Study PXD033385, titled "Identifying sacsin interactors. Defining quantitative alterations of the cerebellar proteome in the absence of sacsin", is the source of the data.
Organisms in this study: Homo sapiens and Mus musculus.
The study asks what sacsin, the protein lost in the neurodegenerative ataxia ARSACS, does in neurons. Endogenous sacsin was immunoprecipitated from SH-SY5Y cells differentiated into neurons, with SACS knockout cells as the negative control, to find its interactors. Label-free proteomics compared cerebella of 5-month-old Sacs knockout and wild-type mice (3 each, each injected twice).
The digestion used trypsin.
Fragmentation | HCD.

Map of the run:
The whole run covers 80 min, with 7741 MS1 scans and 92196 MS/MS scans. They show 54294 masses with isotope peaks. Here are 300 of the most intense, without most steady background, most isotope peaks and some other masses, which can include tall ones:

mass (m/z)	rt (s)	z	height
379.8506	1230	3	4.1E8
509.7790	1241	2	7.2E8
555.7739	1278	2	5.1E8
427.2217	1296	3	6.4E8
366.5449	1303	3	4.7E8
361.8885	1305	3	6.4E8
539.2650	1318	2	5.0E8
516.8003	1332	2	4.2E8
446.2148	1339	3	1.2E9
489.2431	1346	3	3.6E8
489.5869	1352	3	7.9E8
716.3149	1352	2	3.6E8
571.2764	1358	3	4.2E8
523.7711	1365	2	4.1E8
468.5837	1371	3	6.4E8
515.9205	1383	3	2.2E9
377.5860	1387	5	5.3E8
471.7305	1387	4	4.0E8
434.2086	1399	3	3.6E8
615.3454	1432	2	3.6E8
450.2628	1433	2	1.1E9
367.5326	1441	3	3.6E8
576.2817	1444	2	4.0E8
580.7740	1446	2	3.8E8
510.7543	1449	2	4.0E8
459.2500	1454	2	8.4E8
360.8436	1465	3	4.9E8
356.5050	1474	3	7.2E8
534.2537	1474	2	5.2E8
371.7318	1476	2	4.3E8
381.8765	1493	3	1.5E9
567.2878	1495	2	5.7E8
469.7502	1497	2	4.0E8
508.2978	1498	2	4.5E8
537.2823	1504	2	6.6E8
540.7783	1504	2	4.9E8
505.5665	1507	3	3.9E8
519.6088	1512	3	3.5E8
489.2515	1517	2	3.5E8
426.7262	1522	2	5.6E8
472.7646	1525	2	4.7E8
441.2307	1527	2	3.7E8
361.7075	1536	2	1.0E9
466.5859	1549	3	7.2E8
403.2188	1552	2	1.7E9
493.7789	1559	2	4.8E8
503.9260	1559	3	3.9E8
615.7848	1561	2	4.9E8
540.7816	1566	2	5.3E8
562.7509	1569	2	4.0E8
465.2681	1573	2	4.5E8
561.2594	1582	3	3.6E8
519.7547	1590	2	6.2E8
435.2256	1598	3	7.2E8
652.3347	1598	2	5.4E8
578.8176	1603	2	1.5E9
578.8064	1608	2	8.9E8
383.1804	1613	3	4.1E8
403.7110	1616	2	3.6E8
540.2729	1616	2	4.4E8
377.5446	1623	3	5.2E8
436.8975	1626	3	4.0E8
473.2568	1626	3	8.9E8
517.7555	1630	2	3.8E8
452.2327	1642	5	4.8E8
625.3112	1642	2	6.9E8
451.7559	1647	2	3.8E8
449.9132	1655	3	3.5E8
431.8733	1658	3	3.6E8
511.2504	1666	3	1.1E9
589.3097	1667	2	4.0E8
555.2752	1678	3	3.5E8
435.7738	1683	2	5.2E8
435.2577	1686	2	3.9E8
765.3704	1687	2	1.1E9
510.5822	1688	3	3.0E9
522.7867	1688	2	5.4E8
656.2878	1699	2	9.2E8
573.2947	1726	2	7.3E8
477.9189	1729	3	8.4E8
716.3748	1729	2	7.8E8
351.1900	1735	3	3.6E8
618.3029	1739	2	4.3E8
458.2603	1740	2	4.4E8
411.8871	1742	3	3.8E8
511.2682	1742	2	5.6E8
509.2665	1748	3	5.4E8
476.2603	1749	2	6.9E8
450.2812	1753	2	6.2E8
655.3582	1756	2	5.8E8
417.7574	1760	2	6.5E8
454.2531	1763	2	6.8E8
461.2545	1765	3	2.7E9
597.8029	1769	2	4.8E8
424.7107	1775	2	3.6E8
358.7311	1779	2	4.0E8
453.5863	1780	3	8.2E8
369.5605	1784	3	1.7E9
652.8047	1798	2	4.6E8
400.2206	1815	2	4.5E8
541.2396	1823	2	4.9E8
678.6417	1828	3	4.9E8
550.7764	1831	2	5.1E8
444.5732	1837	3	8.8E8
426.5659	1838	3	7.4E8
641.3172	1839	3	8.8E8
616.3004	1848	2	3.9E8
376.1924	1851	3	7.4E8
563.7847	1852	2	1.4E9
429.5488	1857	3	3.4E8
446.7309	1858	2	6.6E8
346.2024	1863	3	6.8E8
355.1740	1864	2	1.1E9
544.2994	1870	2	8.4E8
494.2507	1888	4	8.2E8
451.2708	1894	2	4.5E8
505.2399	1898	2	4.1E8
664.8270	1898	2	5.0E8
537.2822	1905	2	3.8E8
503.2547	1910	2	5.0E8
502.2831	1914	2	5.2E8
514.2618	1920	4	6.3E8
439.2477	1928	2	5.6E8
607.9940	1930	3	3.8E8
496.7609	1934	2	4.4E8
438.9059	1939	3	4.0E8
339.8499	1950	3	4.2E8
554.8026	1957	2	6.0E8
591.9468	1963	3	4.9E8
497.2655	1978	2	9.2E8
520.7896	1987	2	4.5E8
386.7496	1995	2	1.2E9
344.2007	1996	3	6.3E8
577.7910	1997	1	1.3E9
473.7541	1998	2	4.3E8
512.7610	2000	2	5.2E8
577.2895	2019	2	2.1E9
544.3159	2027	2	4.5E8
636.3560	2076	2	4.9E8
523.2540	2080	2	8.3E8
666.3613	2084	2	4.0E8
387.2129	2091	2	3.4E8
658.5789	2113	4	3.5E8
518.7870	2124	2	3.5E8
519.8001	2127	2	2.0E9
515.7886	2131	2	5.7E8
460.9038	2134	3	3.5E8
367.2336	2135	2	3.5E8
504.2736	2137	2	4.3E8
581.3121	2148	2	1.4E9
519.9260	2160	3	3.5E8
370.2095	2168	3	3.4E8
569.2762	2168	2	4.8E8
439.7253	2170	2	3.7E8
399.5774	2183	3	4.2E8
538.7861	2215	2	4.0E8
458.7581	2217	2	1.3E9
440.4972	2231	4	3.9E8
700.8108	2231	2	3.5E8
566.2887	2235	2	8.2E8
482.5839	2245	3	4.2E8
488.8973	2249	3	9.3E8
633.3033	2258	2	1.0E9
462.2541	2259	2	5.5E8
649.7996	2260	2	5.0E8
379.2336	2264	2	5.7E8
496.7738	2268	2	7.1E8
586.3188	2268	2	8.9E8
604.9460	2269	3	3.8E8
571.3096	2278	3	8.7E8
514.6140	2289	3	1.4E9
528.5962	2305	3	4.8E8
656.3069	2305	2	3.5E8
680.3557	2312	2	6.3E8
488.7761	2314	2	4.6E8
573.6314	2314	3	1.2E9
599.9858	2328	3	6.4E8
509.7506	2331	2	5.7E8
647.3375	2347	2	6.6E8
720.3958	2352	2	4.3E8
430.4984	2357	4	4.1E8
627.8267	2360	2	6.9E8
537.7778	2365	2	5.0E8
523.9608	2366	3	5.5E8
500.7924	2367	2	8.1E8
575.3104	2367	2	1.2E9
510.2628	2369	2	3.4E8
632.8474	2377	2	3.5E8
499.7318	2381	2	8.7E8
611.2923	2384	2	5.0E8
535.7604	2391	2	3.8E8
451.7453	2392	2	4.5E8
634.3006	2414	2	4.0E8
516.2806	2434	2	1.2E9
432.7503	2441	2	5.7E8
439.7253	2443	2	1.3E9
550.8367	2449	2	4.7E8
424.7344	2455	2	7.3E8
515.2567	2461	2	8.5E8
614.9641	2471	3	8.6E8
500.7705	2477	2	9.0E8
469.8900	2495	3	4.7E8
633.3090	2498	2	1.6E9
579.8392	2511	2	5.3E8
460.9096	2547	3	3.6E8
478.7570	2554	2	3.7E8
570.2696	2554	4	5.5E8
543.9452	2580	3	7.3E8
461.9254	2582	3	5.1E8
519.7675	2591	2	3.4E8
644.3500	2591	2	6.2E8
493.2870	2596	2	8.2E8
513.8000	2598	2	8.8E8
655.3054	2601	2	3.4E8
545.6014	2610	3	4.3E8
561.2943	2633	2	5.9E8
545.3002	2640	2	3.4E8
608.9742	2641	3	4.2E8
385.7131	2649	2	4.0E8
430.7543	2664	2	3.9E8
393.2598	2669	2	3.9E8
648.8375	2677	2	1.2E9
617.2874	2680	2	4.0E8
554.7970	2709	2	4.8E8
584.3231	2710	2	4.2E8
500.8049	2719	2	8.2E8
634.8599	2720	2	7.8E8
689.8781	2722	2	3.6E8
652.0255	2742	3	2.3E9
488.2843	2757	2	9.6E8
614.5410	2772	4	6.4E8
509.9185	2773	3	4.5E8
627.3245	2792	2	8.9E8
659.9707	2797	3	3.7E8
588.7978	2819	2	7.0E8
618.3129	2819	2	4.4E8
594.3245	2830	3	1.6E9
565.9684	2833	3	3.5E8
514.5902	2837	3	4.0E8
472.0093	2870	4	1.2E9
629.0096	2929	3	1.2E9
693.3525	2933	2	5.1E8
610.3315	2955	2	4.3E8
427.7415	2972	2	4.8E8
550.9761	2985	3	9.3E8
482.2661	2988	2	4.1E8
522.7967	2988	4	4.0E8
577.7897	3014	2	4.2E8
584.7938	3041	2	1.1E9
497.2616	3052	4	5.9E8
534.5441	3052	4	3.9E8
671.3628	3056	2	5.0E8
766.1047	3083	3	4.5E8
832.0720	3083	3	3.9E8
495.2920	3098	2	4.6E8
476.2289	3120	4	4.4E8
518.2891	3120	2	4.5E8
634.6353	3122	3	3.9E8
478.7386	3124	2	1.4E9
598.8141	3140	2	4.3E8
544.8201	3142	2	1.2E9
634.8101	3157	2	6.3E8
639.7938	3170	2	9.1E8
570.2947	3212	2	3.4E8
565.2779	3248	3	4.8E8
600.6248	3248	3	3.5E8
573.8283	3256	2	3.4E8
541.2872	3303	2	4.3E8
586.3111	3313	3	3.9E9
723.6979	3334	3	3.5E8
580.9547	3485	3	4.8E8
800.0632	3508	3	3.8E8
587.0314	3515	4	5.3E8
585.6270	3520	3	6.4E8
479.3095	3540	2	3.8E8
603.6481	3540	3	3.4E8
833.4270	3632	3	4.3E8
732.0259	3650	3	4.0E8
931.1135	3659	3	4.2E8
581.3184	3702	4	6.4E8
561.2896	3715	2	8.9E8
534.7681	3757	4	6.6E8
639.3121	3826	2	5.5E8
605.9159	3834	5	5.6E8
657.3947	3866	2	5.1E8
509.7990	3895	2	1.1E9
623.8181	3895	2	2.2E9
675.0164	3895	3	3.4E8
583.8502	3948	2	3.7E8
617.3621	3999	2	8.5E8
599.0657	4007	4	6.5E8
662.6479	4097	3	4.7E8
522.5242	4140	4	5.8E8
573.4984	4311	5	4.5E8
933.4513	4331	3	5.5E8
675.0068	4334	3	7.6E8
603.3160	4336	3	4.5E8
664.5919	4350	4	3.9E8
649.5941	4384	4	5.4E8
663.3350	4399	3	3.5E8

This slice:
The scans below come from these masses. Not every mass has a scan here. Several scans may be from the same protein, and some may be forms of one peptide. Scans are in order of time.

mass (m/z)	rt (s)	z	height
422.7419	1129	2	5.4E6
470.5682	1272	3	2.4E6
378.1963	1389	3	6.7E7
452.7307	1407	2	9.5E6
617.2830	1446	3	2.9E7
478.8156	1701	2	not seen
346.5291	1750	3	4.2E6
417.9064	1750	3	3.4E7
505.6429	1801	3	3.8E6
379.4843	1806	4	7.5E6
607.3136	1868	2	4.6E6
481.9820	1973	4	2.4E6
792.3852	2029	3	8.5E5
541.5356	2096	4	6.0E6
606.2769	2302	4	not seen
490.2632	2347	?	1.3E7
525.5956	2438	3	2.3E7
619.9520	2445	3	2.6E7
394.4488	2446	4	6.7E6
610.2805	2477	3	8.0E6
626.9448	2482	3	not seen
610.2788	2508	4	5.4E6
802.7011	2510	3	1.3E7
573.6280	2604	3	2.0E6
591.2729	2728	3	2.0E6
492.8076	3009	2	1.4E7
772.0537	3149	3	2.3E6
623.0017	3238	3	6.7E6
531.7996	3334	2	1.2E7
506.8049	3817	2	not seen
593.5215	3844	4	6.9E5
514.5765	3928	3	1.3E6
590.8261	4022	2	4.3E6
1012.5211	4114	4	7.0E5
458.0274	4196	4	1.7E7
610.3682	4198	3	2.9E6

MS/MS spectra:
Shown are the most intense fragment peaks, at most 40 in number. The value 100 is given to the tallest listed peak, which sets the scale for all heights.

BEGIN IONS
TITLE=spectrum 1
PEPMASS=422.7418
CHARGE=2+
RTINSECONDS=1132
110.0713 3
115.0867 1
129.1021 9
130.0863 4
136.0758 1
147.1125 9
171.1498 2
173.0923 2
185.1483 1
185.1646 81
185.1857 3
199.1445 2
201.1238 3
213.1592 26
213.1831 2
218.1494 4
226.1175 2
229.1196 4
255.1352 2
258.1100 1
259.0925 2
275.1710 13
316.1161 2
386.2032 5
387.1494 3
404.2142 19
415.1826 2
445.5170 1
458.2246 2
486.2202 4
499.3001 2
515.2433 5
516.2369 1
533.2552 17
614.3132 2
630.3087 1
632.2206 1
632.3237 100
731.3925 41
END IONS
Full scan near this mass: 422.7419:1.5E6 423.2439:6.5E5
Call: IVVEEGAK
Reliability: secure, 99%
Alternative assignments: n/a
Ions assigned:
147.1125 y1 +K
218.1494 y2 +A
275.1710 y3 +G
404.2142 y4 +E
533.2552 y5 +E
632.3237 y6 +V
731.3925 y7 +V
213.1592 b2 +IV
129.1021 y1-H2O
130.0863 y1-NH3
201.1238 y2-NH3
386.2032 y4-H2O
515.2433 y5-H2O
614.3132 y6-H2O
185.1646 a2
171.1498 int. VV-CO
199.1445 int. VV
229.1196 int. VE
258.1100 int. EGA
259.0925 int. EE
316.1161 int. EEG
387.1494 int. EEGA
415.1826 int. VEEG

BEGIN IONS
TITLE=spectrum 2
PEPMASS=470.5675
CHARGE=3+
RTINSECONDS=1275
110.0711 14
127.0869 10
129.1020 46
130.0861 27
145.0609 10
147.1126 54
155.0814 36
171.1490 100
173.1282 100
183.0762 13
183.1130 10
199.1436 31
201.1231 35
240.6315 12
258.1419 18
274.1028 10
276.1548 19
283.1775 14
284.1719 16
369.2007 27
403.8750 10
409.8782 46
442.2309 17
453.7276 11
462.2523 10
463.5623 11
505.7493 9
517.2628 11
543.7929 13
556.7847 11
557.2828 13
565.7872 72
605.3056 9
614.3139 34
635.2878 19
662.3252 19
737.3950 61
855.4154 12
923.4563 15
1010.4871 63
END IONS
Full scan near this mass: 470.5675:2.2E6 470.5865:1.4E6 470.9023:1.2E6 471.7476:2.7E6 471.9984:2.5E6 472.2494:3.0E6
Call: (-18.01)-EAPPRELTEEEK
Reliability: favoured, 70%
Alternative assignments: n/a
Ions assigned:
147.1126 y1 +K
276.1548 y2 +E
635.2878 y5 +TEE
517.2628 y8++ +REL
565.7872 y9++ +P
614.3139 y10++ +P
409.8782 y10+++
183.0762 b2 +(-18.01)-EA
662.3252 b6
129.1020 y1-H2O
130.0861 y1-NH3
258.1419 y2-H2O
556.7847 y9-H2O++
605.3056 y10-H2O++
155.0814 a2
557.2828 y9-H2O++ isotope

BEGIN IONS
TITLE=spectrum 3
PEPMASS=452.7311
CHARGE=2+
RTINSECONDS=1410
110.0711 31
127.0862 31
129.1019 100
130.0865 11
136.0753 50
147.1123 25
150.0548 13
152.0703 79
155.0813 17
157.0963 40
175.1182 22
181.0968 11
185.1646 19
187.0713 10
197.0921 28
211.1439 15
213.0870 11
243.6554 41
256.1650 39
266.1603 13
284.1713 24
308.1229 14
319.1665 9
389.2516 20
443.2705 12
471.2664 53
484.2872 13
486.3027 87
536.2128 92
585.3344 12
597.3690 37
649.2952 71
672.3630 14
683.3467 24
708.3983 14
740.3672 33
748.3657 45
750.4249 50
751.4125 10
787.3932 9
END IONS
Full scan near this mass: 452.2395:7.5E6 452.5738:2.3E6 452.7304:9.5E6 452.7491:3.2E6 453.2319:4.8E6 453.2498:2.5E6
Call: GVVLGGCGDK
Reliability: secure, 99%
Alternative assignments: n/a
Ions assigned:
147.1123 y1 +K
536.2128 y6
649.2952 y7 +L
748.3657 y8 +V
157.0963 b2 +GV
256.1650 b3 +V
130.0865 y1-NH3
129.1019 a2

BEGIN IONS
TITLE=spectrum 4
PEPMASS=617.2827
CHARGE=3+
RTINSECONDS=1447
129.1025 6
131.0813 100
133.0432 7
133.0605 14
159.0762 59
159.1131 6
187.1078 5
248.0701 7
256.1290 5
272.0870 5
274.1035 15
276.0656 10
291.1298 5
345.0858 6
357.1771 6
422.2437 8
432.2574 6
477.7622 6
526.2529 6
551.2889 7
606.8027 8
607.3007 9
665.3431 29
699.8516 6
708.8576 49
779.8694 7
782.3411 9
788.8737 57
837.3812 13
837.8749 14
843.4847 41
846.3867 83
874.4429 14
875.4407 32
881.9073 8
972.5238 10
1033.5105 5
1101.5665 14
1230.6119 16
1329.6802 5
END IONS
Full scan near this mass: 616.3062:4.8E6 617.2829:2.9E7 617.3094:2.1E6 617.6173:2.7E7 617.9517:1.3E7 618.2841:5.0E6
Call: SADC(+57.02)SVEEEPWKREK
Reliability: secure, 99%
Alternative assignments: n/a
Ions assigned:
432.2574 y3 +REK
843.4847 y6 +PWK
422.2437 y6++
972.5238 y7 +E
1101.5665 y8 +E
551.2889 y8++
1230.6119 y9 +E
1329.6802 y10 +V
665.3431 y10++
708.8576 y11++ +S
788.8737 y12++ +C(+57.02)
526.2529 y12+++
846.3867 y13++ +D
881.9073 y14++ +A
159.0762 b2 +SA
274.1035 b3 +D
129.1025 y1-H2O
477.7622 y7-H2O++
606.8027 y9-H2O++
607.3007 y9-NH3++
699.8516 y11-H2O++
779.8694 y12-H2O++
837.3812 y13-H2O++
837.8749 y13-NH3++
131.0813 a2
159.1131 int. SV-CO
187.1078 int. SV
248.0701 int. C(+57.02)S
276.0656 int. DC(+57.02)
133.0432 immonium C(cam)

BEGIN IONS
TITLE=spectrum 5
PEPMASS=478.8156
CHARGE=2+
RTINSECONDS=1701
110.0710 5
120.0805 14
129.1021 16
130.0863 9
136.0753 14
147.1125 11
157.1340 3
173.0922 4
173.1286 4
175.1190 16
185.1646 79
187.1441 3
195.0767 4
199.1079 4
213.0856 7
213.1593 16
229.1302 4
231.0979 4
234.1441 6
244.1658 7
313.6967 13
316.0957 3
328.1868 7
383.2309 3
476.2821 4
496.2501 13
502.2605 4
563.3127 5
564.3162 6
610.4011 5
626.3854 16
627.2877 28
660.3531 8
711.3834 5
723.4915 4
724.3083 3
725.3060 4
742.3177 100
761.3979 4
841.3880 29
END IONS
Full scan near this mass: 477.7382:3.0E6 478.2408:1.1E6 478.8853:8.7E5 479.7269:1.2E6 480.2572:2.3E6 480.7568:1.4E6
Call: QRLLVLSK
Reliability: probable, 90%
Alternative assignments: n/a
Ions assigned:
147.1125 y1 +K
234.1441 y2 +S
610.4011 b5
723.4915 b6 +L
129.1021 y1-H2O
130.0863 y1-NH3

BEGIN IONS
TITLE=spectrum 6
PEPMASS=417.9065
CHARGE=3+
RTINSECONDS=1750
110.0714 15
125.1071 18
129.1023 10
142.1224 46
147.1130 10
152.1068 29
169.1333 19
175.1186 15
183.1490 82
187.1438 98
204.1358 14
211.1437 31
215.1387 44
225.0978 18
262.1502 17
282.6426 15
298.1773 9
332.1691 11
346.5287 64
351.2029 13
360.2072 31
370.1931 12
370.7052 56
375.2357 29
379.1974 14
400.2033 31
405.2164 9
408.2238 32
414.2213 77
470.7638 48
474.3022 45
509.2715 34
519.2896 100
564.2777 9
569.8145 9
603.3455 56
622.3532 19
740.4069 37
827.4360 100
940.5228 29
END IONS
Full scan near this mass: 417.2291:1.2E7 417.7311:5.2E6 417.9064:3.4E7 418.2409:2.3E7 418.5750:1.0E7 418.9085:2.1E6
Call: LTPLSHEVISR
Reliability: secure, 99%
Alternative assignments: n/a
Ions assigned:
175.1186 y1 +R
262.1502 y2 +S
375.2357 y3 +I
474.3022 y4 +V
603.3455 y5 +E
740.4069 y6 +H
370.7052 y6++
827.4360 y7 +S
414.2213 y7++
940.5228 y8 +L
470.7638 y8++
519.2896 y9++ +P
346.5287 y9+++
569.8145 y10++ +T
215.1387 b2 +LT
405.2164 y7-H2O++
187.1438 a2
183.1490 int. PL-CO
211.1437 int. PL
225.0978 int. SH
298.1773 int. PLS
564.2777 int. PLSHE
110.0714 immonium H

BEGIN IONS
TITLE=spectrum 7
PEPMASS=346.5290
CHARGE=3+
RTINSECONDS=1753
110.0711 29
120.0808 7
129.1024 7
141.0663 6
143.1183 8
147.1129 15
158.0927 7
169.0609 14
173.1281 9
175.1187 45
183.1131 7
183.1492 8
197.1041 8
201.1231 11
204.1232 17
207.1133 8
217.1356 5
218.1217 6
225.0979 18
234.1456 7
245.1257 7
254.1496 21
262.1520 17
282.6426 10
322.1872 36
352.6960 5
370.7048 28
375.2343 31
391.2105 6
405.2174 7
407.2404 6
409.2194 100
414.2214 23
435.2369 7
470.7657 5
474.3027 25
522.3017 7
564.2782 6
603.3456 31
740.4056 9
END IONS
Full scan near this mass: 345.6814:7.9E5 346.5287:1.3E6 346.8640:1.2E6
Relative to scan 6, this peptide measures about 214.13 Da lighter. The two peak together, so the shorter may have broken off the longer in the ion source. The peaks in common include scan 6's y2, y3, y4, y5, y6, y6++, y7++ and y8++.
Call: PLSHEVISR
Reliability: secure, 99%
Alternative assignments: n/a
Ions assigned:
175.1187 y1 +R
262.1520 y2 +S
375.2343 y3 +I
474.3027 y4 +V
603.3456 y5 +E
740.4056 y6 +H
370.7048 y6++
414.2214 y7++ +S
470.7657 y8++ +L
435.2369 b4
218.1217 b4++
564.2782 b5 +E
282.6426 b5++
158.0927 y1-NH3
245.1257 y2-NH3
405.2174 y7-H2O++
183.1492 a2
407.2404 a4
173.1281 int. LS-CO
183.1131 int. LS-H2O
197.1041 int. SH-CO
201.1231 int. LS
225.0979 int. SH
110.0711 immonium H

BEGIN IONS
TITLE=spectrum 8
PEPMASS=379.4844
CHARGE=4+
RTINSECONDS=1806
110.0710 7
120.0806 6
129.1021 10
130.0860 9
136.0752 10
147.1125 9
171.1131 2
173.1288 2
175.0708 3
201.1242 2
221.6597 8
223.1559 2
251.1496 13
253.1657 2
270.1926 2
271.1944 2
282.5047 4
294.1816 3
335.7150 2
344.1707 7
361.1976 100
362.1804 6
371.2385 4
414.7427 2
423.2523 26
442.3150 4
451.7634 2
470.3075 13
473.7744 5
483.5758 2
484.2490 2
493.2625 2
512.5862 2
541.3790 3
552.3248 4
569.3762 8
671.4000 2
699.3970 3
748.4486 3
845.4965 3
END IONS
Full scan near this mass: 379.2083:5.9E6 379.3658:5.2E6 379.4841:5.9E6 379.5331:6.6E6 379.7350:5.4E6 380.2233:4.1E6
Call: LRTVVTPARVQFK
Reliability: secure, 99%
Alternative assignments: n/a
Ions assigned:
147.1125 y1 +K
294.1816 y2 +F
748.4486 y6
845.4965 y7 +P
423.2523 y7++
282.5047 y7+++
473.7744 y8++ +T
270.1926 b2 +LR
371.2385 b3 +T
470.3075 b4 +V
569.3762 b5 +V
335.7150 b6++ +T
129.1021 y1-H2O
130.0860 y1-NH3
414.7427 y7-NH3++
253.1657 b2-NH3
442.3150 a4
541.3790 a5
552.3248 int. PARVQ
699.3970 int. PARVQF
120.0806 immonium F

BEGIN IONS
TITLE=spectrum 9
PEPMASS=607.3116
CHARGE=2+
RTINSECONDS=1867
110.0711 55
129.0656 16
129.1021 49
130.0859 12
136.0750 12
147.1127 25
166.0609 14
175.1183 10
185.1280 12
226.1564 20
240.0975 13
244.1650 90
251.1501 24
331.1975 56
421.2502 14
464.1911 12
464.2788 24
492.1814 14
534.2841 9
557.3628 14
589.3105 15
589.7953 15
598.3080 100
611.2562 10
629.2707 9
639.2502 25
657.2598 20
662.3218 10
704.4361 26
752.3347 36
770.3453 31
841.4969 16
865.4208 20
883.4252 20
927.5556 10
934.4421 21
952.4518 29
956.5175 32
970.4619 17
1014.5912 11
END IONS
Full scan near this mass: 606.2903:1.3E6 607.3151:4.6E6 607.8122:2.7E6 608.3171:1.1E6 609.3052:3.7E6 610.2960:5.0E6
Call: EQDHFLISPK
Reliability: secure, 99%
Alternative assignments: n/a
Ions assigned:
147.1127 y1 +K
244.1650 y2 +P
331.1975 y3 +S
557.3628 y5 +LI
704.4361 y6 +F
841.4969 y7 +H
421.2502 y7++
956.5175 y8 +D
657.2598 b5
770.3453 b6 +L
883.4252 b7 +I
970.4619 b8 +S
129.1021 y1-H2O
130.0859 y1-NH3
226.1564 y2-H2O
534.2841 y9-NH3++
240.0975 b2-H2O
492.1814 b4-H2O
639.2502 b5-H2O
752.3347 b6-H2O
865.4208 b7-H2O
952.4518 b8-H2O
629.2707 a5
598.3080 p-H2O++
110.0711 immonium H

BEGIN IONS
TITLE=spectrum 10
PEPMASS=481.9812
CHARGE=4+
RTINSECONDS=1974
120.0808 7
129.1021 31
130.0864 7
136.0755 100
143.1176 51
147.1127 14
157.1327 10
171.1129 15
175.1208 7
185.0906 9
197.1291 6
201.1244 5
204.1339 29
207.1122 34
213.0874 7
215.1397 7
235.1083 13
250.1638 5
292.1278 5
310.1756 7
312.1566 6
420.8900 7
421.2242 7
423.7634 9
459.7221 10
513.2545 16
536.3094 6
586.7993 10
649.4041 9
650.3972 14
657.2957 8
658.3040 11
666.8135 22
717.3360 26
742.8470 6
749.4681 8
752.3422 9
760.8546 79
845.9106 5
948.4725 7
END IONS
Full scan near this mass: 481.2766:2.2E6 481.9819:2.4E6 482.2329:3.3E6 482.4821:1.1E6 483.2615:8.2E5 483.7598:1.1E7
Call: YAGLSTC(+57.02)FRQEVGSHGR
Reliability: secure, 99%
Alternative assignments: n/a
Ions assigned:
175.1208 y1 +R
513.2545 y5
586.7993 y10++
666.8135 y11++ +C(+57.02)
717.3360 y12++ +T
760.8546 y13++ +S
845.9106 y15++ +GL
235.1083 b2 +YA
292.1278 b3 +G
657.2957 b11++
658.3040 y11-NH3++
752.3422 y13-NH3++
207.1122 a2
143.1176 int. GL-CO
171.1129 int. GL
201.1244 int. LS
120.0808 immonium F
136.0755 immonium Y

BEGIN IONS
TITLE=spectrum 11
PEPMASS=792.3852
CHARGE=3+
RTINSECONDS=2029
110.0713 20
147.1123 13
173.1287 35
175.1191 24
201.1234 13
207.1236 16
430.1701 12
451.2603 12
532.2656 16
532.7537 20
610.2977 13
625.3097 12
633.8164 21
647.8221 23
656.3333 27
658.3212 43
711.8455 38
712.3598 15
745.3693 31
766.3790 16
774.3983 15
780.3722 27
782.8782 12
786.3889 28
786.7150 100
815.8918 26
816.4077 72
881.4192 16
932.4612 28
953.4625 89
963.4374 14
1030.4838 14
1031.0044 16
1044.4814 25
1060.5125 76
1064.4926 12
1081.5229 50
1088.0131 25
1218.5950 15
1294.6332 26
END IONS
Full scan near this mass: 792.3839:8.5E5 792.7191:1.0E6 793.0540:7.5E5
Call: SLNNFRAEQPHQHAMYYLR
Reliability: secure, 99%
Alternative assignments: n/a
Ions assigned:
175.1191 y1 +R
451.2603 y3 +YL
745.3693 y5 +MY
816.4077 y6 +A
953.4625 y7 +H
1081.5229 y8 +Q
1218.5950 y9 +H
658.3212 y10++ +P
1031.0044 y16++
1088.0131 y17++ +N
201.1234 b2 +SL
932.4612 b8
1060.5125 b9 +Q
1294.6332 b11 +PH
647.8221 b11++
711.8455 b12++ +Q
780.3722 b13++ +H
815.8918 b14++ +A
881.4192 b15++ +M
1044.4814 b17++ +YY
1064.4926 y8-NH3
532.7537 y8-NH3++
173.1287 a2
786.3889 p-H2O+++
786.7150 p-NH3+++
532.2656 int. NNFR
110.0713 immonium H

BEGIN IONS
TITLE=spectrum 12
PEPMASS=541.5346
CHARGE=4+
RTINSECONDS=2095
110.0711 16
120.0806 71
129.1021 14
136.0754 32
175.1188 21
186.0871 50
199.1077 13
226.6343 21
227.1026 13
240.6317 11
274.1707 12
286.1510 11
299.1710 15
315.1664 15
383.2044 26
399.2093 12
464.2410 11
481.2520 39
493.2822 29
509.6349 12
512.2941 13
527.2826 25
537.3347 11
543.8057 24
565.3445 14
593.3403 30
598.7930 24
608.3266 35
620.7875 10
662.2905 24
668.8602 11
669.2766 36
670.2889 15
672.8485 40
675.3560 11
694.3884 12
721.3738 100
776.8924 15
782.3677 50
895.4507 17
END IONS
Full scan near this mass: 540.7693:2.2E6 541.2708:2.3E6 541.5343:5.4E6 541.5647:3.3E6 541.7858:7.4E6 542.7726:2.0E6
Call: ERPPIEPEETPPRPSLYR
Reliability: secure, 99%
Alternative assignments: n/a
Ions assigned:
175.1188 y1 +R
493.2822 y8++
543.8057 y9++ +T
608.3266 y10++ +E
672.8485 y11++ +E
721.3738 y12++ +P
481.2520 y12+++
286.1510 b2 +ER
383.2044 b3 +P
240.6317 b4++ +P
593.3403 b5 +I
776.8924 y13-H2O++
565.3445 a5
199.1077 int. TP
227.1026 int. EP
136.0754 immonium Y

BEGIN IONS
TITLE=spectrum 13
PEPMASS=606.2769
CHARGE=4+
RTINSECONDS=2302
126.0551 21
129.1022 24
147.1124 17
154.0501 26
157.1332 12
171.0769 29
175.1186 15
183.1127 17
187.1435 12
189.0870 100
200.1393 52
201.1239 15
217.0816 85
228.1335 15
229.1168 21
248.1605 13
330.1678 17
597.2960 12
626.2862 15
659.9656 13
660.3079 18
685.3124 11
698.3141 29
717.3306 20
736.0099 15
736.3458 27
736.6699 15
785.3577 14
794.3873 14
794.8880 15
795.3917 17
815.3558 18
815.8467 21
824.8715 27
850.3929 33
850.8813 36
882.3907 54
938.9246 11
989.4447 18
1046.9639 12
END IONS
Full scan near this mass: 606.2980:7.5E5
Call: SELDTIDSQHRM(+15.99)QEDIEMTK
Reliability: probable, 90%
Alternative assignments: SELDTIDSQHRMQEDIEM(+15.99)TK [outside chance, 10%]
Same sequence; the site is what is uncertain.
Ions assigned (best match):
147.1124 y1 +K
248.1605 y2 +T
736.3458 y6
717.3306 y11++
824.8715 y13++ +SQ
882.3907 y14++ +D
938.9246 y15++ +I
626.2862 y15+++
659.9656 y16+++ +T
1046.9639 y17++ +D
698.3141 y17+++
736.0099 y18+++ +L
217.0816 b2 +SE
330.1678 b3 +L
989.4447 b9
129.1022 y1-H2O
850.3929 y14-CH4SO++
189.0870 a2
201.1239 int. LD-CO
229.1168 int. LD

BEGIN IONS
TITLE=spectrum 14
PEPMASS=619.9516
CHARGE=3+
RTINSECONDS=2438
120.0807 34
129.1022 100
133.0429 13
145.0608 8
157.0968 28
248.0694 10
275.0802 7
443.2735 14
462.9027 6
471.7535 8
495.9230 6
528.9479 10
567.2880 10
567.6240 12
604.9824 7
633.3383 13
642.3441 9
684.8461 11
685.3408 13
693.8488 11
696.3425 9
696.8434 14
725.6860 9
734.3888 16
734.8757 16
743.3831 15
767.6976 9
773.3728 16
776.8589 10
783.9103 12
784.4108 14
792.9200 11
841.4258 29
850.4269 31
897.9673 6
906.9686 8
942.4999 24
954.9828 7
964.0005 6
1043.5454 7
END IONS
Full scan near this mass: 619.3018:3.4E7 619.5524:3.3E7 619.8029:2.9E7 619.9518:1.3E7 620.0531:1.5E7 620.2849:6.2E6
Call: GTFC(+57.02)SFDTPDEAIRNK
Reliability: probable, 90%
Alternative assignments: n/a
Ions assigned:
942.4999 y8
471.7535 y8++
1043.5454 y9 +T
696.8434 y12++ +SFD
776.8589 y13++ +C(+57.02)
129.1022 y1-H2O
120.0807 immonium F
133.0429 immonium C(cam)

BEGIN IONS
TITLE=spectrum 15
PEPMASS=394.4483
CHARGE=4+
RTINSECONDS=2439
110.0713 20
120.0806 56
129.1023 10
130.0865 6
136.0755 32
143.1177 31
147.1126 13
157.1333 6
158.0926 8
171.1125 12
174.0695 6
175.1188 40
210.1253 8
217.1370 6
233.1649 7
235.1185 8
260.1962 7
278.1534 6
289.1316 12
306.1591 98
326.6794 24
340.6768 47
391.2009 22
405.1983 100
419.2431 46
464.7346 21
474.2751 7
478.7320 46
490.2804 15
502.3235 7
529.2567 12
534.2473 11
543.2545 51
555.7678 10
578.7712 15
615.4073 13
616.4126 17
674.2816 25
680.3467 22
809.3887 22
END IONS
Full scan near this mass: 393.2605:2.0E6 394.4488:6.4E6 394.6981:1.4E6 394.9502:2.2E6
Call: SRLGEHEFEALMR
Reliability: secure, 99%
Alternative assignments: n/a
Ions assigned:
175.1188 y1 +R
306.1591 y2 +M
419.2431 y3 +L
210.1253 y3++
490.2804 y4 +A
680.3467 b6
340.6768 b6++
809.3887 b7 +E
405.1983 b7++
478.7320 b8++ +F
543.2545 b9++ +E
578.7712 b10++ +A
158.0926 y1-NH3
289.1316 y2-NH3
534.2473 b9-H2O++
143.1177 int. LG-CO
171.1125 int. LG
110.0713 immonium H
120.0806 immonium F

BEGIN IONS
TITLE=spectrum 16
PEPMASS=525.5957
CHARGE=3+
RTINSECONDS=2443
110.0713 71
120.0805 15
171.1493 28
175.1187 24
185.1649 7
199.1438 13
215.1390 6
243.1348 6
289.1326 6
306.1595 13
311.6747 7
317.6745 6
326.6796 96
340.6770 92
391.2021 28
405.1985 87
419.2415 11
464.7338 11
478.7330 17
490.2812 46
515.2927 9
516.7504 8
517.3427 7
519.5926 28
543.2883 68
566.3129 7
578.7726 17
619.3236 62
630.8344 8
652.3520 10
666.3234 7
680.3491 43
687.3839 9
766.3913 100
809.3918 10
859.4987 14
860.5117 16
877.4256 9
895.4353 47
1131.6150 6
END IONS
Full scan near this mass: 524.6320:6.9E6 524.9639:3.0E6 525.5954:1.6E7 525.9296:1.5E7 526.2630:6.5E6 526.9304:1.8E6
Same neutral mass as scan 15, in a different charge state and at about the same time. Shared peaks include scan 15's b7, b7++, b8++, b10++, y1, y2, y3 and y4.
Call: SRLGEHEFEALMR
Reliability: secure, 99%
Alternative assignments: n/a
Ions assigned:
175.1187 y1 +R
306.1595 y2 +M
419.2415 y3 +L
490.2812 y4 +A
619.3236 y5 +E
766.3913 y6 +F
895.4353 y7 +E
516.7504 y8++ +H
666.3234 y11++ +LGE
543.2883 b5
680.3491 b6 +H
340.6770 b6++
809.3918 b7 +E
405.1985 b7++
478.7330 b8++ +F
578.7726 b10++ +EA
289.1326 y2-NH3
877.4256 y7-H2O
515.2927 a5
652.3520 a6
519.5926 p-H2O+++
110.0713 immonium H
120.0805 immonium F

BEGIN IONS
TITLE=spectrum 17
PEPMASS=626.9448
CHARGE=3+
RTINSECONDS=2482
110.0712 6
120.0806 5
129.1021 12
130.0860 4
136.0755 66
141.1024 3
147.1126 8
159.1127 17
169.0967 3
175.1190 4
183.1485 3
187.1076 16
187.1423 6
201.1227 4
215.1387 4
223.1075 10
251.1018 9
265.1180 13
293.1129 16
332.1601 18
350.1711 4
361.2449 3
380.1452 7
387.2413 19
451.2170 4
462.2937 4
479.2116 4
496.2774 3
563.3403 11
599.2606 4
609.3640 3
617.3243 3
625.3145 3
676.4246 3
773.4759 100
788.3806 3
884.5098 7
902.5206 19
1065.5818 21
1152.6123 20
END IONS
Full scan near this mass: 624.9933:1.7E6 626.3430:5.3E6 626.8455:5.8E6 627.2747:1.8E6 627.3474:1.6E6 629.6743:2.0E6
Call: HVQSM(+15.99)YEEAYSDYLK
Reliability: probable, 90%
Alternative assignments: n/a
Ions assigned:
147.1126 y1 +K
625.3145 y5
788.3806 y6 +Y
599.2606 b5
129.1021 y1-H2O
130.0860 y1-NH3
110.0712 immonium H
136.0755 immonium Y
Probably co-isolated: VSYEPITTTLK (2+), giving b2 187.1076, b3 350.1711, y3 361.2449, y4 462.2937, b4 479.2116, y5 563.3403, y6 676.4246, y7 773.4759, y8 902.5206, y9 1065.5818, y10 1152.6123

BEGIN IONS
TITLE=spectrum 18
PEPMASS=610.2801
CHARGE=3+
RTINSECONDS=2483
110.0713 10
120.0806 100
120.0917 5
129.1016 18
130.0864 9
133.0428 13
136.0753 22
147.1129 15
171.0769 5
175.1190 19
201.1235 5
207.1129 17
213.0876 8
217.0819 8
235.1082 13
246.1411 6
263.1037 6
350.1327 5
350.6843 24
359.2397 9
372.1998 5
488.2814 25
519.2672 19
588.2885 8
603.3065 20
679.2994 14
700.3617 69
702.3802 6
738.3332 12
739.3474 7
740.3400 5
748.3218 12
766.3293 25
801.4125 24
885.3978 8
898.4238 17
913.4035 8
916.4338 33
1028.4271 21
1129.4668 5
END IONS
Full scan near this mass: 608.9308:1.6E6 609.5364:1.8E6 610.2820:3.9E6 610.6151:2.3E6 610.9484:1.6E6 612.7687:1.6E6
Call: GRGTFC(+57.02)SFDTPDEAIR
Reliability: secure, 99%
Alternative assignments: n/a
Ions assigned:
175.1190 y1 +R
359.2397 y3 +AI
488.2814 y4 +E
603.3065 y5 +D
700.3617 y6 +P
350.6843 y6++
801.4125 y7 +T
916.4338 y8 +D
372.1998 b4
519.2672 b5 +F
679.2994 b6 +C(+57.02)
766.3293 b7 +S
913.4035 b8 +F
1028.4271 b9 +D
1129.4668 b10 +T
898.4238 y8-H2O
748.3218 b7-H2O
738.3332 a7
885.3978 a8
207.1129 int. SF-CO
213.0876 int. PD
217.0819 int. DT
235.1082 int. SF
263.1037 int. FD
350.1327 int. SFD
120.0806 immonium F
133.0428 immonium C(cam)

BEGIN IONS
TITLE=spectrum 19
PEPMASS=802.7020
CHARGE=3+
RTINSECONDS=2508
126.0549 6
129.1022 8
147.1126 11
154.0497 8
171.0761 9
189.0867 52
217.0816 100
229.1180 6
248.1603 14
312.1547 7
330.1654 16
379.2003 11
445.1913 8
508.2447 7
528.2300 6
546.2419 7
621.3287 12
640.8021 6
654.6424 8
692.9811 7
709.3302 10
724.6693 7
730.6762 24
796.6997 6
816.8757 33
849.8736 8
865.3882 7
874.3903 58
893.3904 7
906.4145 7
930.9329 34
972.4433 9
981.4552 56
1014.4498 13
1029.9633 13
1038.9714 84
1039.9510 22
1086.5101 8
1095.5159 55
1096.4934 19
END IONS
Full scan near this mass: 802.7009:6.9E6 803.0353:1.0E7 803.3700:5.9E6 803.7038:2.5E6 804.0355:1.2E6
Relative to scan 13, the neutral mass is about 15.99 Da lighter. Recurring here: scan 13's b2, b3, y1 and y2. Shifted by that mass, divided by the ion's charge: scan 13's y11++ to 709.3302, y13++ to 816.8757, y14++ to 874.3903, y15++ to 930.9329, y17++ to 1038.9714.
Call: SELDTIDSQHRMQEDIEMTK
Reliability: secure, 99%
Alternative assignments: n/a
Ions assigned:
147.1126 y1 +K
248.1603 y2 +T
379.2003 y3 +M
508.2447 y4 +E
621.3287 y5 +I
865.3882 y7 +ED
640.8021 y10++ +RMQ
709.3302 y11++ +H
816.8757 y13++ +SQ
874.3903 y14++ +D
930.9329 y15++ +I
981.4552 y16++ +T
1038.9714 y17++ +D
692.9811 y17+++
1095.5159 y18++ +L
730.6762 y18+++
217.0816 b2 +SE
330.1654 b3 +L
445.1913 b4 +D
546.2419 b5 +T
893.3904 b15++
1014.4498 b17++ +IE
129.1022 y1-H2O
972.4433 y16-H2O++
1029.9633 y17-H2O++
1086.5101 y18-H2O++
312.1547 b3-H2O
528.2300 b5-H2O
189.0867 a2
796.6997 p-H2O+++
229.1180 int. LD

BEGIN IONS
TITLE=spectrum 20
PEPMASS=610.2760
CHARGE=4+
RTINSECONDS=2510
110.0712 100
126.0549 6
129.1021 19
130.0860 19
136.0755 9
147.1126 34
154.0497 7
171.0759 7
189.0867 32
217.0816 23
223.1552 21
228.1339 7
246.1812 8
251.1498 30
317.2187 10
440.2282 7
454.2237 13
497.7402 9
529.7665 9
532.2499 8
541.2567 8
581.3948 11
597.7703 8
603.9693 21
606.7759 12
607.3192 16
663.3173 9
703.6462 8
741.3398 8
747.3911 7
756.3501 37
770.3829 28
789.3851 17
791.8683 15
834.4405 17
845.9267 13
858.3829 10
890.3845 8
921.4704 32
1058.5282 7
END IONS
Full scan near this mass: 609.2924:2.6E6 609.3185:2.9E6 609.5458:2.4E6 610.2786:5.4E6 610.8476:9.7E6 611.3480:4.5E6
Against scan 13, the neutral mass is about 16.00 Da heavier. Recurring here: that scan's b2 and y1. Shifted by that mass, divided by the ion's charge: that scan's y14++ to 890.3845, y17+++ to 703.6462, y18+++ to 741.3398.
Call: SELDTIDSQHRM(+15.99)QEDIEM(+15.99)TK
Reliability: uncertain, 60%
Alternative assignments: n/a
Ions assigned:
147.1126 y1 +K
890.3845 y14++
703.6462 y17+++ +DTI
741.3398 y18+++ +L
217.0816 b2 +SE
129.1021 y1-H2O
130.0860 y1-NH3
858.3829 y14-CH4SO++
189.0867 a2
110.0712 immonium H
Probably co-isolated: HLNLEYHSSMIADAVK (3+), giving y2 246.1812, b2 251.1498, y3 317.2187, b5 607.3192, b6 770.3829, y8 834.4405, y9 921.4704, y10 1058.5282

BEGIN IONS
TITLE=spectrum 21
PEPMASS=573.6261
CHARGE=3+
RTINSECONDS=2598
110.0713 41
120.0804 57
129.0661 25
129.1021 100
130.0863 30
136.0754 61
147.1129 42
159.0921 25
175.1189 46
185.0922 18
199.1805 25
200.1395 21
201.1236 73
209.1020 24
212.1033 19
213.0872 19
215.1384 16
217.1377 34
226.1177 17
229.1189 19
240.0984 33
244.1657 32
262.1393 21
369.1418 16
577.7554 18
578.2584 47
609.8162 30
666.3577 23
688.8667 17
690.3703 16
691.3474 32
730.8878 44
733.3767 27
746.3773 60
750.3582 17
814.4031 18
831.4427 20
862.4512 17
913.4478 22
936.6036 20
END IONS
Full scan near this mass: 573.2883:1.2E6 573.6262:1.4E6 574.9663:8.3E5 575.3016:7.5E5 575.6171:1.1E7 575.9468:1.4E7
Call: EQELERTVQETIDK isolated at M+1
Reliability: probable, 90%
Alternative assignments: n/a
Ions assigned:
147.1129 y1 +K
262.1393 y2 +D
733.3767 y6
609.8162 y10++
666.3577 y11++ +L
730.8878 y12++ +E
129.1021 y1-H2O
130.0863 y1-NH3
240.0984 b2-H2O
369.1418 b3-H2O

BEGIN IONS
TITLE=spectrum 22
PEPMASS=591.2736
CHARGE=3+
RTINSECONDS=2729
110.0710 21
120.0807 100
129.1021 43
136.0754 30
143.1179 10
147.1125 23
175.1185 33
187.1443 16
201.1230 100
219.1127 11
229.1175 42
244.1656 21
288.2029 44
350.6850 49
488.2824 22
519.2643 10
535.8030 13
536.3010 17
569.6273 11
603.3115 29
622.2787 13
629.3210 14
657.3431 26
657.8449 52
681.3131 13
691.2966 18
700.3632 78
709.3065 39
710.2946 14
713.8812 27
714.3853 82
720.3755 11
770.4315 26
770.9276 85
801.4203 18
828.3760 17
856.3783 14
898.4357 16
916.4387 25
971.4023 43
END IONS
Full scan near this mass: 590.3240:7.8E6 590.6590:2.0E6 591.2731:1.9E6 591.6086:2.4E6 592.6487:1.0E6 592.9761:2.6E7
Relative to scan 18, this peptide measures about 57.02 Da lighter. Shared peaks include that scan's b5, y1, y4, y5, y6, y6++, y7 and y8. Moved by the same mass: scan 18's b6 to 622.2787, b7 to 709.3065, b8 to 856.3783, b9 to 971.4023.
Call: GRGTFCSFDTPDEAIR
Reliability: secure, 99%
Alternative assignments: n/a
Ions assigned:
175.1185 y1 +R
288.2029 y2 +I
488.2824 y4 +EA
603.3115 y5 +D
700.3632 y6 +P
350.6850 y6++
801.4203 y7 +T
916.4387 y8 +D
519.2643 b5
622.2787 b6 +C
709.3065 b7 +S
856.3783 b8 +F
971.4023 b9 +D
898.4357 y8-H2O
691.2966 b7-H2O
681.3131 a7
120.0807 immonium F

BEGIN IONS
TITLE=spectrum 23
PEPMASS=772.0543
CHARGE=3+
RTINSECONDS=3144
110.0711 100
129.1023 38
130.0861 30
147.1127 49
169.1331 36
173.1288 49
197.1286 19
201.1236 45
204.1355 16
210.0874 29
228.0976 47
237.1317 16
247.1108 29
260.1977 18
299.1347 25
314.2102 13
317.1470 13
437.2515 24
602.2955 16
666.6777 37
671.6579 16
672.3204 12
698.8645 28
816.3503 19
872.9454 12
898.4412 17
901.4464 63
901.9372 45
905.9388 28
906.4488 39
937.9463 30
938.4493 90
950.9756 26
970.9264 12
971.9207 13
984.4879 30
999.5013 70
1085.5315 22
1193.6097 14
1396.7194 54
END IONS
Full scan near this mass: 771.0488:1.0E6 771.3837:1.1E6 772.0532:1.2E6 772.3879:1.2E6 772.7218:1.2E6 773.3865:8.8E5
Call: GSTAPVGGGSFPTITPREPWDGK
Reliability: probable, 90%
Alternative assignments: n/a
Ions assigned:
147.1127 y1 +K
204.1355 y2 +G
602.2955 y5 +PWD
984.4879 y8 +PRE
1085.5315 y9 +T
1396.7194 y12 +PTI
698.8645 y12++
872.9454 y16++
901.4464 y17++ +G
950.9756 y18++ +V
999.5013 y19++ +P
317.1470 b4
129.1023 y1-H2O
130.0861 y1-NH3
228.0976 b3-H2O
299.1347 b4-H2O

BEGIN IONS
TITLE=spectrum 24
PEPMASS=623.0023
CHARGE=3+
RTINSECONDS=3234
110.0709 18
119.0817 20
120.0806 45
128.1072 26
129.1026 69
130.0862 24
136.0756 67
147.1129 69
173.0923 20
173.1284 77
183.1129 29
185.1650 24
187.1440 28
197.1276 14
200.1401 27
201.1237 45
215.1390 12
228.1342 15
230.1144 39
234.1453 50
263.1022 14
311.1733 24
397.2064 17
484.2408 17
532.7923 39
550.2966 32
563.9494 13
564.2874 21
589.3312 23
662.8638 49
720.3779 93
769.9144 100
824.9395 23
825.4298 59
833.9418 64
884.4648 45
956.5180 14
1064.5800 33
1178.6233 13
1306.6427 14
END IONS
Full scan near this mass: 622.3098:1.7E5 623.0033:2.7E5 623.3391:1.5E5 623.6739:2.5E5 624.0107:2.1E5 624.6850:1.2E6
Call: VTQVDFLPREVVSYSK
Reliability: secure, 99%
Alternative assignments: n/a
Ions assigned:
147.1129 y1 +K
234.1453 y2 +S
397.2064 y3 +Y
484.2408 y4 +S
1064.5800 y9
532.7923 y9++
589.3312 y10++ +L
662.8638 y11++ +F
720.3779 y12++ +D
769.9144 y13++ +V
833.9418 y14++ +Q
884.4648 y15++ +T
201.1237 b2 +VT
129.1026 y1-H2O
130.0862 y1-NH3
824.9395 y14-H2O++
825.4298 y14-NH3++
183.1129 b2-H2O
311.1733 b3-H2O
173.1284 a2
200.1401 int. QV-CO
228.1342 int. QV
230.1144 int. TQ
263.1022 int. DF
120.0806 immonium F
136.0756 immonium Y

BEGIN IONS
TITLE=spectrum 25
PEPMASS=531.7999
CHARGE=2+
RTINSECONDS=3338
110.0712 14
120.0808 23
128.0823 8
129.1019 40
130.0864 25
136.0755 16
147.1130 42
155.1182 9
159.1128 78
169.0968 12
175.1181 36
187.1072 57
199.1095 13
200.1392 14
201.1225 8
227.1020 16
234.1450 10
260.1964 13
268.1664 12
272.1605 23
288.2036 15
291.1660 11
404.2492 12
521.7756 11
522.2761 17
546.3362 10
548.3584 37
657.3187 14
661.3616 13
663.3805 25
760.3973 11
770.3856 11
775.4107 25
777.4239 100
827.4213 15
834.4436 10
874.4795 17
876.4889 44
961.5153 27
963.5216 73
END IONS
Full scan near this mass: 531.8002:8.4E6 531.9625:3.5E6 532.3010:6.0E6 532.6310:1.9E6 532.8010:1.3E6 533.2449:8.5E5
Call: VSVNDFIIR
Reliability: secure, 99%
Alternative assignments: n/a
Ions assigned:
175.1181 y1 +R
288.2036 y2 +I
548.3584 y4 +FI
663.3805 y5 +D
777.4239 y6 +N
876.4889 y7 +V
963.5216 y8 +S
187.1072 b2 +VS
760.3973 y6-NH3
169.0968 b2-H2O
268.1664 b3-H2O
159.1128 a2
120.0808 immonium F

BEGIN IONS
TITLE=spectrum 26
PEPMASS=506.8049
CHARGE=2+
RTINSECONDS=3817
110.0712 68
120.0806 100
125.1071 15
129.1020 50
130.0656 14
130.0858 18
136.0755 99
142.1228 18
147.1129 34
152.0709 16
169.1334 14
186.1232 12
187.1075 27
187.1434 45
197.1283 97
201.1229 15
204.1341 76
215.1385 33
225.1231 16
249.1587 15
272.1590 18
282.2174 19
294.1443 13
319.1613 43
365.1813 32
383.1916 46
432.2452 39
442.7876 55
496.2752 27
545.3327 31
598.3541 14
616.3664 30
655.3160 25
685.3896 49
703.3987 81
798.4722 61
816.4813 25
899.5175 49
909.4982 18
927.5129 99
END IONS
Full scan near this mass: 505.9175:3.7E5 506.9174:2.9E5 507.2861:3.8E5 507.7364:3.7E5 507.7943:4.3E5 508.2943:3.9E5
Call: LTLS(-18.01)ALLDGK
Reliability: favoured, 65%
Alternative assignments: LT(-18.01)LSALLDGK [outside chance, 10%]; LT(-18.01)LSALIDGK [outside chance, 5%]
Ions assigned (best match):
147.1129 y1 +K
204.1341 y2 +G
319.1613 y3 +D
432.2452 y4 +L
545.3327 y5 +L
616.3664 y6 +A
685.3896 y7 +S(-18.01)
798.4722 y8 +L
899.5175 y9 +T
215.1385 b2 +LT
129.1020 y1-H2O
130.0858 y1-NH3
186.1232 y2-H2O
187.1075 y2-NH3
598.3541 y6-H2O
197.1283 b2-H2O
187.1434 a2

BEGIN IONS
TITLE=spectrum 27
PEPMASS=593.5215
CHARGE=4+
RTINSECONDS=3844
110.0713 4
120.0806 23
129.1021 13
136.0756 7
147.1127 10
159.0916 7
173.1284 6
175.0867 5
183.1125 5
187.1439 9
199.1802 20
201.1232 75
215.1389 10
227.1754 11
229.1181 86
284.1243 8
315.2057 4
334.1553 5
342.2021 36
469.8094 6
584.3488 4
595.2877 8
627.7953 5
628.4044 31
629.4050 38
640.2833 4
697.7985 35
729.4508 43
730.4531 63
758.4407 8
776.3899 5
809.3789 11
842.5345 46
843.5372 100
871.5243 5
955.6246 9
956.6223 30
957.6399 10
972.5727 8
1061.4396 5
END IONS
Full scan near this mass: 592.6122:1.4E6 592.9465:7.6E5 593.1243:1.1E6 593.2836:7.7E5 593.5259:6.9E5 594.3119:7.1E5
Call: FWAHEHWGLDDPADVMT(-18.01)FSK
Reliability: outside chance, 20%
Alternative assignments: FWAHEHWGLDDPADVMTFS(-18.01)K [outside chance, 15%]
Same sequence; the site is what is uncertain.
Ions assigned (best match):
147.1127 y1 +K
595.2877 y5
809.3789 y7 +DV
334.1553 b2 +FW
640.2833 b10++
697.7985 b11++ +D
129.1021 y1-H2O
110.0713 immonium H
120.0806 immonium F
159.0916 immonium W

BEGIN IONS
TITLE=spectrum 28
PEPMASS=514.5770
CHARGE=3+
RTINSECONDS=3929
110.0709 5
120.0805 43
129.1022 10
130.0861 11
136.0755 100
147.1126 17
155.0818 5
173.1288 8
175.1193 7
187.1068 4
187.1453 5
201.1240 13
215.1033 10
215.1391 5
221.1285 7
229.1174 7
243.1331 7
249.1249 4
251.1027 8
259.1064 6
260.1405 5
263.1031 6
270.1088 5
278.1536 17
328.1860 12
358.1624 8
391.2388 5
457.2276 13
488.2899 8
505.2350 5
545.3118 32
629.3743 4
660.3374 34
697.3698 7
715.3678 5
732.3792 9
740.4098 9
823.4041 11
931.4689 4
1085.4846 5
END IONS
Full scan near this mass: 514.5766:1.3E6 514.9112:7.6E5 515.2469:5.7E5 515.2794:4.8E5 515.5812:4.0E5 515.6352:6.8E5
Call: VDIEFDYDGPLMK
Reliability: secure, 99%
Alternative assignments: n/a
Ions assigned:
147.1126 y1 +K
278.1536 y2 +M
391.2388 y3 +L
488.2899 y4 +P
545.3118 y5 +G
660.3374 y6 +D
823.4041 y7 +Y
1085.4846 y9 +FD
215.1033 b2 +VD
328.1860 b3 +I
457.2276 b4 +E
129.1022 y1-H2O
130.0861 y1-NH3
260.1405 y2-H2O
187.1068 a2
155.0818 int. GP
201.1240 int. DI-CO
215.1391 int. IE-CO
229.1174 int. DI
243.1331 int. IE
263.1031 int. FD
270.1088 int. DGP
358.1624 int. DIE
120.0805 immonium F
136.0755 immonium Y

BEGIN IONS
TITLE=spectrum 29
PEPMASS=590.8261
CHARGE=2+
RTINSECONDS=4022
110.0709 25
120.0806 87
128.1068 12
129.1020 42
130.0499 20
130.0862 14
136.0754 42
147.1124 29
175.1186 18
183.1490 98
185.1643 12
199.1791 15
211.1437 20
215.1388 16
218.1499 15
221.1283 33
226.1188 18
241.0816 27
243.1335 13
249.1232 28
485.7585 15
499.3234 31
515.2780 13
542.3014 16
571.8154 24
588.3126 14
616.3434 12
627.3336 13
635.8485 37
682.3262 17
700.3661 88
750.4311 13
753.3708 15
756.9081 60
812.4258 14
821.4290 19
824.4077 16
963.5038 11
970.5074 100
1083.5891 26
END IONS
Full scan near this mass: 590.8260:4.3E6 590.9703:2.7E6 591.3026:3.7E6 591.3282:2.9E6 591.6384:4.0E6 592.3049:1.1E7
Call: PIGYNHPALAK
Reliability: secure, 99%
Alternative assignments: n/a
Ions assigned:
147.1124 y1 +K
218.1499 y2 +A
499.3234 y5 +PAL
750.4311 y7 +NH
970.5074 y9 +GY
485.7585 y9++
1083.5891 y10 +I
542.3014 y10++
211.1437 b2 +PI
682.3262 b6
963.5038 b9 +PAL
129.1020 y1-H2O
130.0862 y1-NH3
183.1490 a2
110.0709 immonium H
136.0754 immonium Y

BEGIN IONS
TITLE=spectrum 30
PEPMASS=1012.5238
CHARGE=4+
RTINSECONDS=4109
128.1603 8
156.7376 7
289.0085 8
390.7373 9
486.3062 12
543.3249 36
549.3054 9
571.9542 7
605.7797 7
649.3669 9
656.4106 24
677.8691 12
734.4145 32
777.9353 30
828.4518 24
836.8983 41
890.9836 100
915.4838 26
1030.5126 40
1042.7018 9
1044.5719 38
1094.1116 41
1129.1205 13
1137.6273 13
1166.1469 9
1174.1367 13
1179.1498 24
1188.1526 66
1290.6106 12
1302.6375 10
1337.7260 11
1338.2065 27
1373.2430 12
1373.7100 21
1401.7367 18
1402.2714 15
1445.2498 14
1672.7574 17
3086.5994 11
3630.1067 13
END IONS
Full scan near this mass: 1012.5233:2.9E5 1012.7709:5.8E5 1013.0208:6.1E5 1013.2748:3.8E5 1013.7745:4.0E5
Call: RRETEALLQSIGISPEPPLVSTPSDAGSQDSGDLGPLTR
Reliability: secure, 99%
Alternative assignments: n/a
Ions assigned:
486.3062 y4
543.3249 y5 +G
656.4106 y6 +L
828.4518 y8 +GD
915.4838 y9 +S
1030.5126 y10 +D
1302.6375 y13 +GSQ
1672.7574 y17
836.8983 y17++
1290.6106 y26++
549.3054 b9++
649.3669 b11++ +SI
677.8691 b12++ +G
734.4145 b13++ +I
777.9353 b14++ +S
890.9836 b16++ +PE
1044.5719 b19++ +PPL
1094.1116 b20++ +V
1137.6273 b21++ +S
1188.1526 b22++ +T
1337.7260 b25++ +PSD
1373.2430 b26++ +A
1401.7367 b27++ +G
1445.2498 b28++ +S
1129.1205 b21-NH3++
1179.1498 b22-H2O++

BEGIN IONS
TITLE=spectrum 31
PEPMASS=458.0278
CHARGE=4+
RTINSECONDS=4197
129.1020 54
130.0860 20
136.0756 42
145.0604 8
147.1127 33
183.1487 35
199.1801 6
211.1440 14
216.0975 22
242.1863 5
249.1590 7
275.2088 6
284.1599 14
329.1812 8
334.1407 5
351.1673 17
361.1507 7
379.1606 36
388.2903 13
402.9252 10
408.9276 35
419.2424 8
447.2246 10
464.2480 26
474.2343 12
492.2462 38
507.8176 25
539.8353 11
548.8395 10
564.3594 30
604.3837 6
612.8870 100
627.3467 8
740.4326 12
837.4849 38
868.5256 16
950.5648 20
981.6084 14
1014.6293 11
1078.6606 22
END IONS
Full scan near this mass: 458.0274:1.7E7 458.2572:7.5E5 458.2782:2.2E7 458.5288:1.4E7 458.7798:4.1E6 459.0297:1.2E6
Call: SGAYLIPLLERLDLKK
Reliability: secure, 99%
Alternative assignments: n/a
Ions assigned:
147.1127 y1 +K
275.2088 y2 +K
388.2903 y3 +L
1014.6293 y8
507.8176 y8++
564.3594 y9++ +L
612.8870 y10++ +P
408.9276 y10+++
145.0604 b2 +SG
216.0975 b3 +A
379.1606 b4 +Y
492.2462 b5 +L
129.1020 y1-H2O
130.0860 y1-NH3
361.1507 b4-H2O
474.2343 b5-H2O
351.1673 a4
464.2480 a5
183.1487 int. IP-CO
211.1440 int. IP
242.1863 int. LK
136.0756 immonium Y

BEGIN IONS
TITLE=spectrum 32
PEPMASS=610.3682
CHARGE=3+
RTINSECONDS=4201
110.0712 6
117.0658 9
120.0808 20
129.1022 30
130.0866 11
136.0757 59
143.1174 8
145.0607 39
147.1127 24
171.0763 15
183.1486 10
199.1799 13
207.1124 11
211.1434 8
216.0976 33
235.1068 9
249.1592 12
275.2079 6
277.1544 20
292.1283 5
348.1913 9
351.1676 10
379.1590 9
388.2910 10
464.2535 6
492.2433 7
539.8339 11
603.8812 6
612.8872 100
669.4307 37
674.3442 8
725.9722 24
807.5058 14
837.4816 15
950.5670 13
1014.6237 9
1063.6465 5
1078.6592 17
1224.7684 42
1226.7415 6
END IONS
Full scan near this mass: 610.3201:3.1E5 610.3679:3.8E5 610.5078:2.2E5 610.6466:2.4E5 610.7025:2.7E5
Same neutral mass as scan 31, in a different charge state and at about the same time. The peaks in common include scan 31's b3, b4, b5, y1, y2, y3, y8 and y10++.
Call: SGAYLIPLLERLDLKK
Reliability: secure, 99%
Alternative assignments: n/a
Ions assigned:
147.1127 y1 +K
275.2079 y2 +K
388.2910 y3 +L
1014.6237 y8
1224.7684 y10 +PL
612.8872 y10++
669.4307 y11++ +I
725.9722 y12++ +L
807.5058 y13++ +Y
145.0607 b2 +SG
216.0976 b3 +A
379.1590 b4 +Y
492.2433 b5 +L
129.1022 y1-H2O
130.0866 y1-NH3
603.8812 y10-H2O++
117.0658 a2
351.1676 a4
464.2535 a5
183.1486 int. IP-CO
207.1124 int. AY-CO
211.1434 int. IP
235.1068 int. AY
249.1592 int. YL-CO
277.1544 int. YL
292.1283 int. GAY
348.1913 int. AYL
136.0757 immonium Y

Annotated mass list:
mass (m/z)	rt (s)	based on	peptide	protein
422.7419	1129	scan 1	IVVEEGAK	Pdhx
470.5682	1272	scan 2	(-18.01)-EAPPRELTEEEK (uncertain)	Dync1i1, if the peptide is right
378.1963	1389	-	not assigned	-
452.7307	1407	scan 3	GVVLGGCGDK	Abat
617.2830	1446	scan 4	SADC(+57.02)SVEEEPWKREK	Slc1a2
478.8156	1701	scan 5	QRLLVLSK	Nos1
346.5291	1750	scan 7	PLSHEVISR	Eif2s3x (or a close relative)
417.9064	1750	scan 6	LTPLSHEVISR	Eif2s3x (or a close relative)
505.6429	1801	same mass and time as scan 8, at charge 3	LRTVVTPARVQFK	Lypla2
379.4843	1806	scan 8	LRTVVTPARVQFK	Lypla2
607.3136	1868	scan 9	EQDHFLISPK	Add2
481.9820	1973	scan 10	YAGLSTC(+57.02)FRQEVGSHGR	Sars1
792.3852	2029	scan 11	SLNNFRAEQPHQHAMYYLR	Ide
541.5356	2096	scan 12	ERPPIEPEETPPRPSLYR	Agk
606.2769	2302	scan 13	SELDTIDSQHRM(+15.99)QEDIEMTK (site uncertain)	Slc1a2
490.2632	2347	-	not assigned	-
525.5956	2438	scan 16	SRLGEHEFEALMR	Add2
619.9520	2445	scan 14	GTFC(+57.02)SFDTPDEAIRNK	Abat
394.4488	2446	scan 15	SRLGEHEFEALMR	Add2
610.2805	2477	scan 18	GRGTFC(+57.02)SFDTPDEAIR	Abat
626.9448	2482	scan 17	HVQSM(+15.99)YEEAYSDYLK	Tspan2
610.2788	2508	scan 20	SELDTIDSQHRM(+15.99)QEDIEM(+15.99)TK (uncertain)	Slc1a2, if the peptide is right
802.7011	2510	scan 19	SELDTIDSQHRMQEDIEMTK	Slc1a2
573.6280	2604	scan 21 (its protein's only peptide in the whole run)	EQELERTVQETIDK isolated at M+1	Golga4 (rests on one peptide)
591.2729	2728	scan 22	GRGTFCSFDTPDEAIR	Abat
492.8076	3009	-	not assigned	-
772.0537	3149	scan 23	GSTAPVGGGSFPTITPREPWDGK	Pdia6
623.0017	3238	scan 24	VTQVDFLPREVVSYSK	Dync1i1
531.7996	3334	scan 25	VSVNDFIIR	Pdhx
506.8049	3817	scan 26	LTLS(-18.01)ALLDGK (site uncertain)	Vdac1 (or a close relative)
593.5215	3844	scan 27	FWAHEHWGLDDPADVMT(-18.01)FSK (only a guess)	Abat, if the peptide is right
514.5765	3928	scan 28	VDIEFDYDGPLMK	Abat
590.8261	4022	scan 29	PIGYNHPALAK	Abat
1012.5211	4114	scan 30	RRETEALLQSIGISPEPPLVSTPSDAGSQDSGDLGPLTR	a variant or close relative of Dync1i1
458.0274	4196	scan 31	SGAYLIPLLERLDLKK	Ddx6
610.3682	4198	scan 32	SGAYLIPLLERLDLKK	Ddx6

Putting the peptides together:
- Scans 1 and 25: 2 peptides of Pyruvate dehydrogenase protein X component, mitochondrial (Pdhx, Q8BKZ9). These scans cover residues 113-120 and 326-334 of its 501 residues.
- Scans 3, 14, 18, 22, 28 and 29: 5 peptides of 4-aminobutyrate aminotransferase, mitochondrial (Abat, P61922). These scans cover residues 35-47, 104-114, 435-452 and 461-470 of its 500 residues. Scan 27 may belong here too.
- Scans 4, 13 and 19: 2 peptides of Excitatory amino acid transporter 2 (Slc1a2, P43006). These scans cover residues 498-517 and 558-572 of its 572 residues. Scan 20 may belong here too.
- Scans 6 and 7: 2 peptides of Eukaryotic translation initiation factor 2 subunit 3, X-linked (Eif2s3x, Q9Z0N1). These scans cover residues 28-38 of its 472 residues. Each could also come from a close relative.
- Scans 9, 15 and 16: 2 peptides of Beta-adducin (Add2, Q9QYB8). These scans cover residues 164-173 and 358-370 of its 725 residues.
- Scans 24 and 30: 2 peptides of Cytoplasmic dynein 1 intermediate chain 1 (Dync1i1, O88485) or of its close relatives. Scan 2 may belong here too.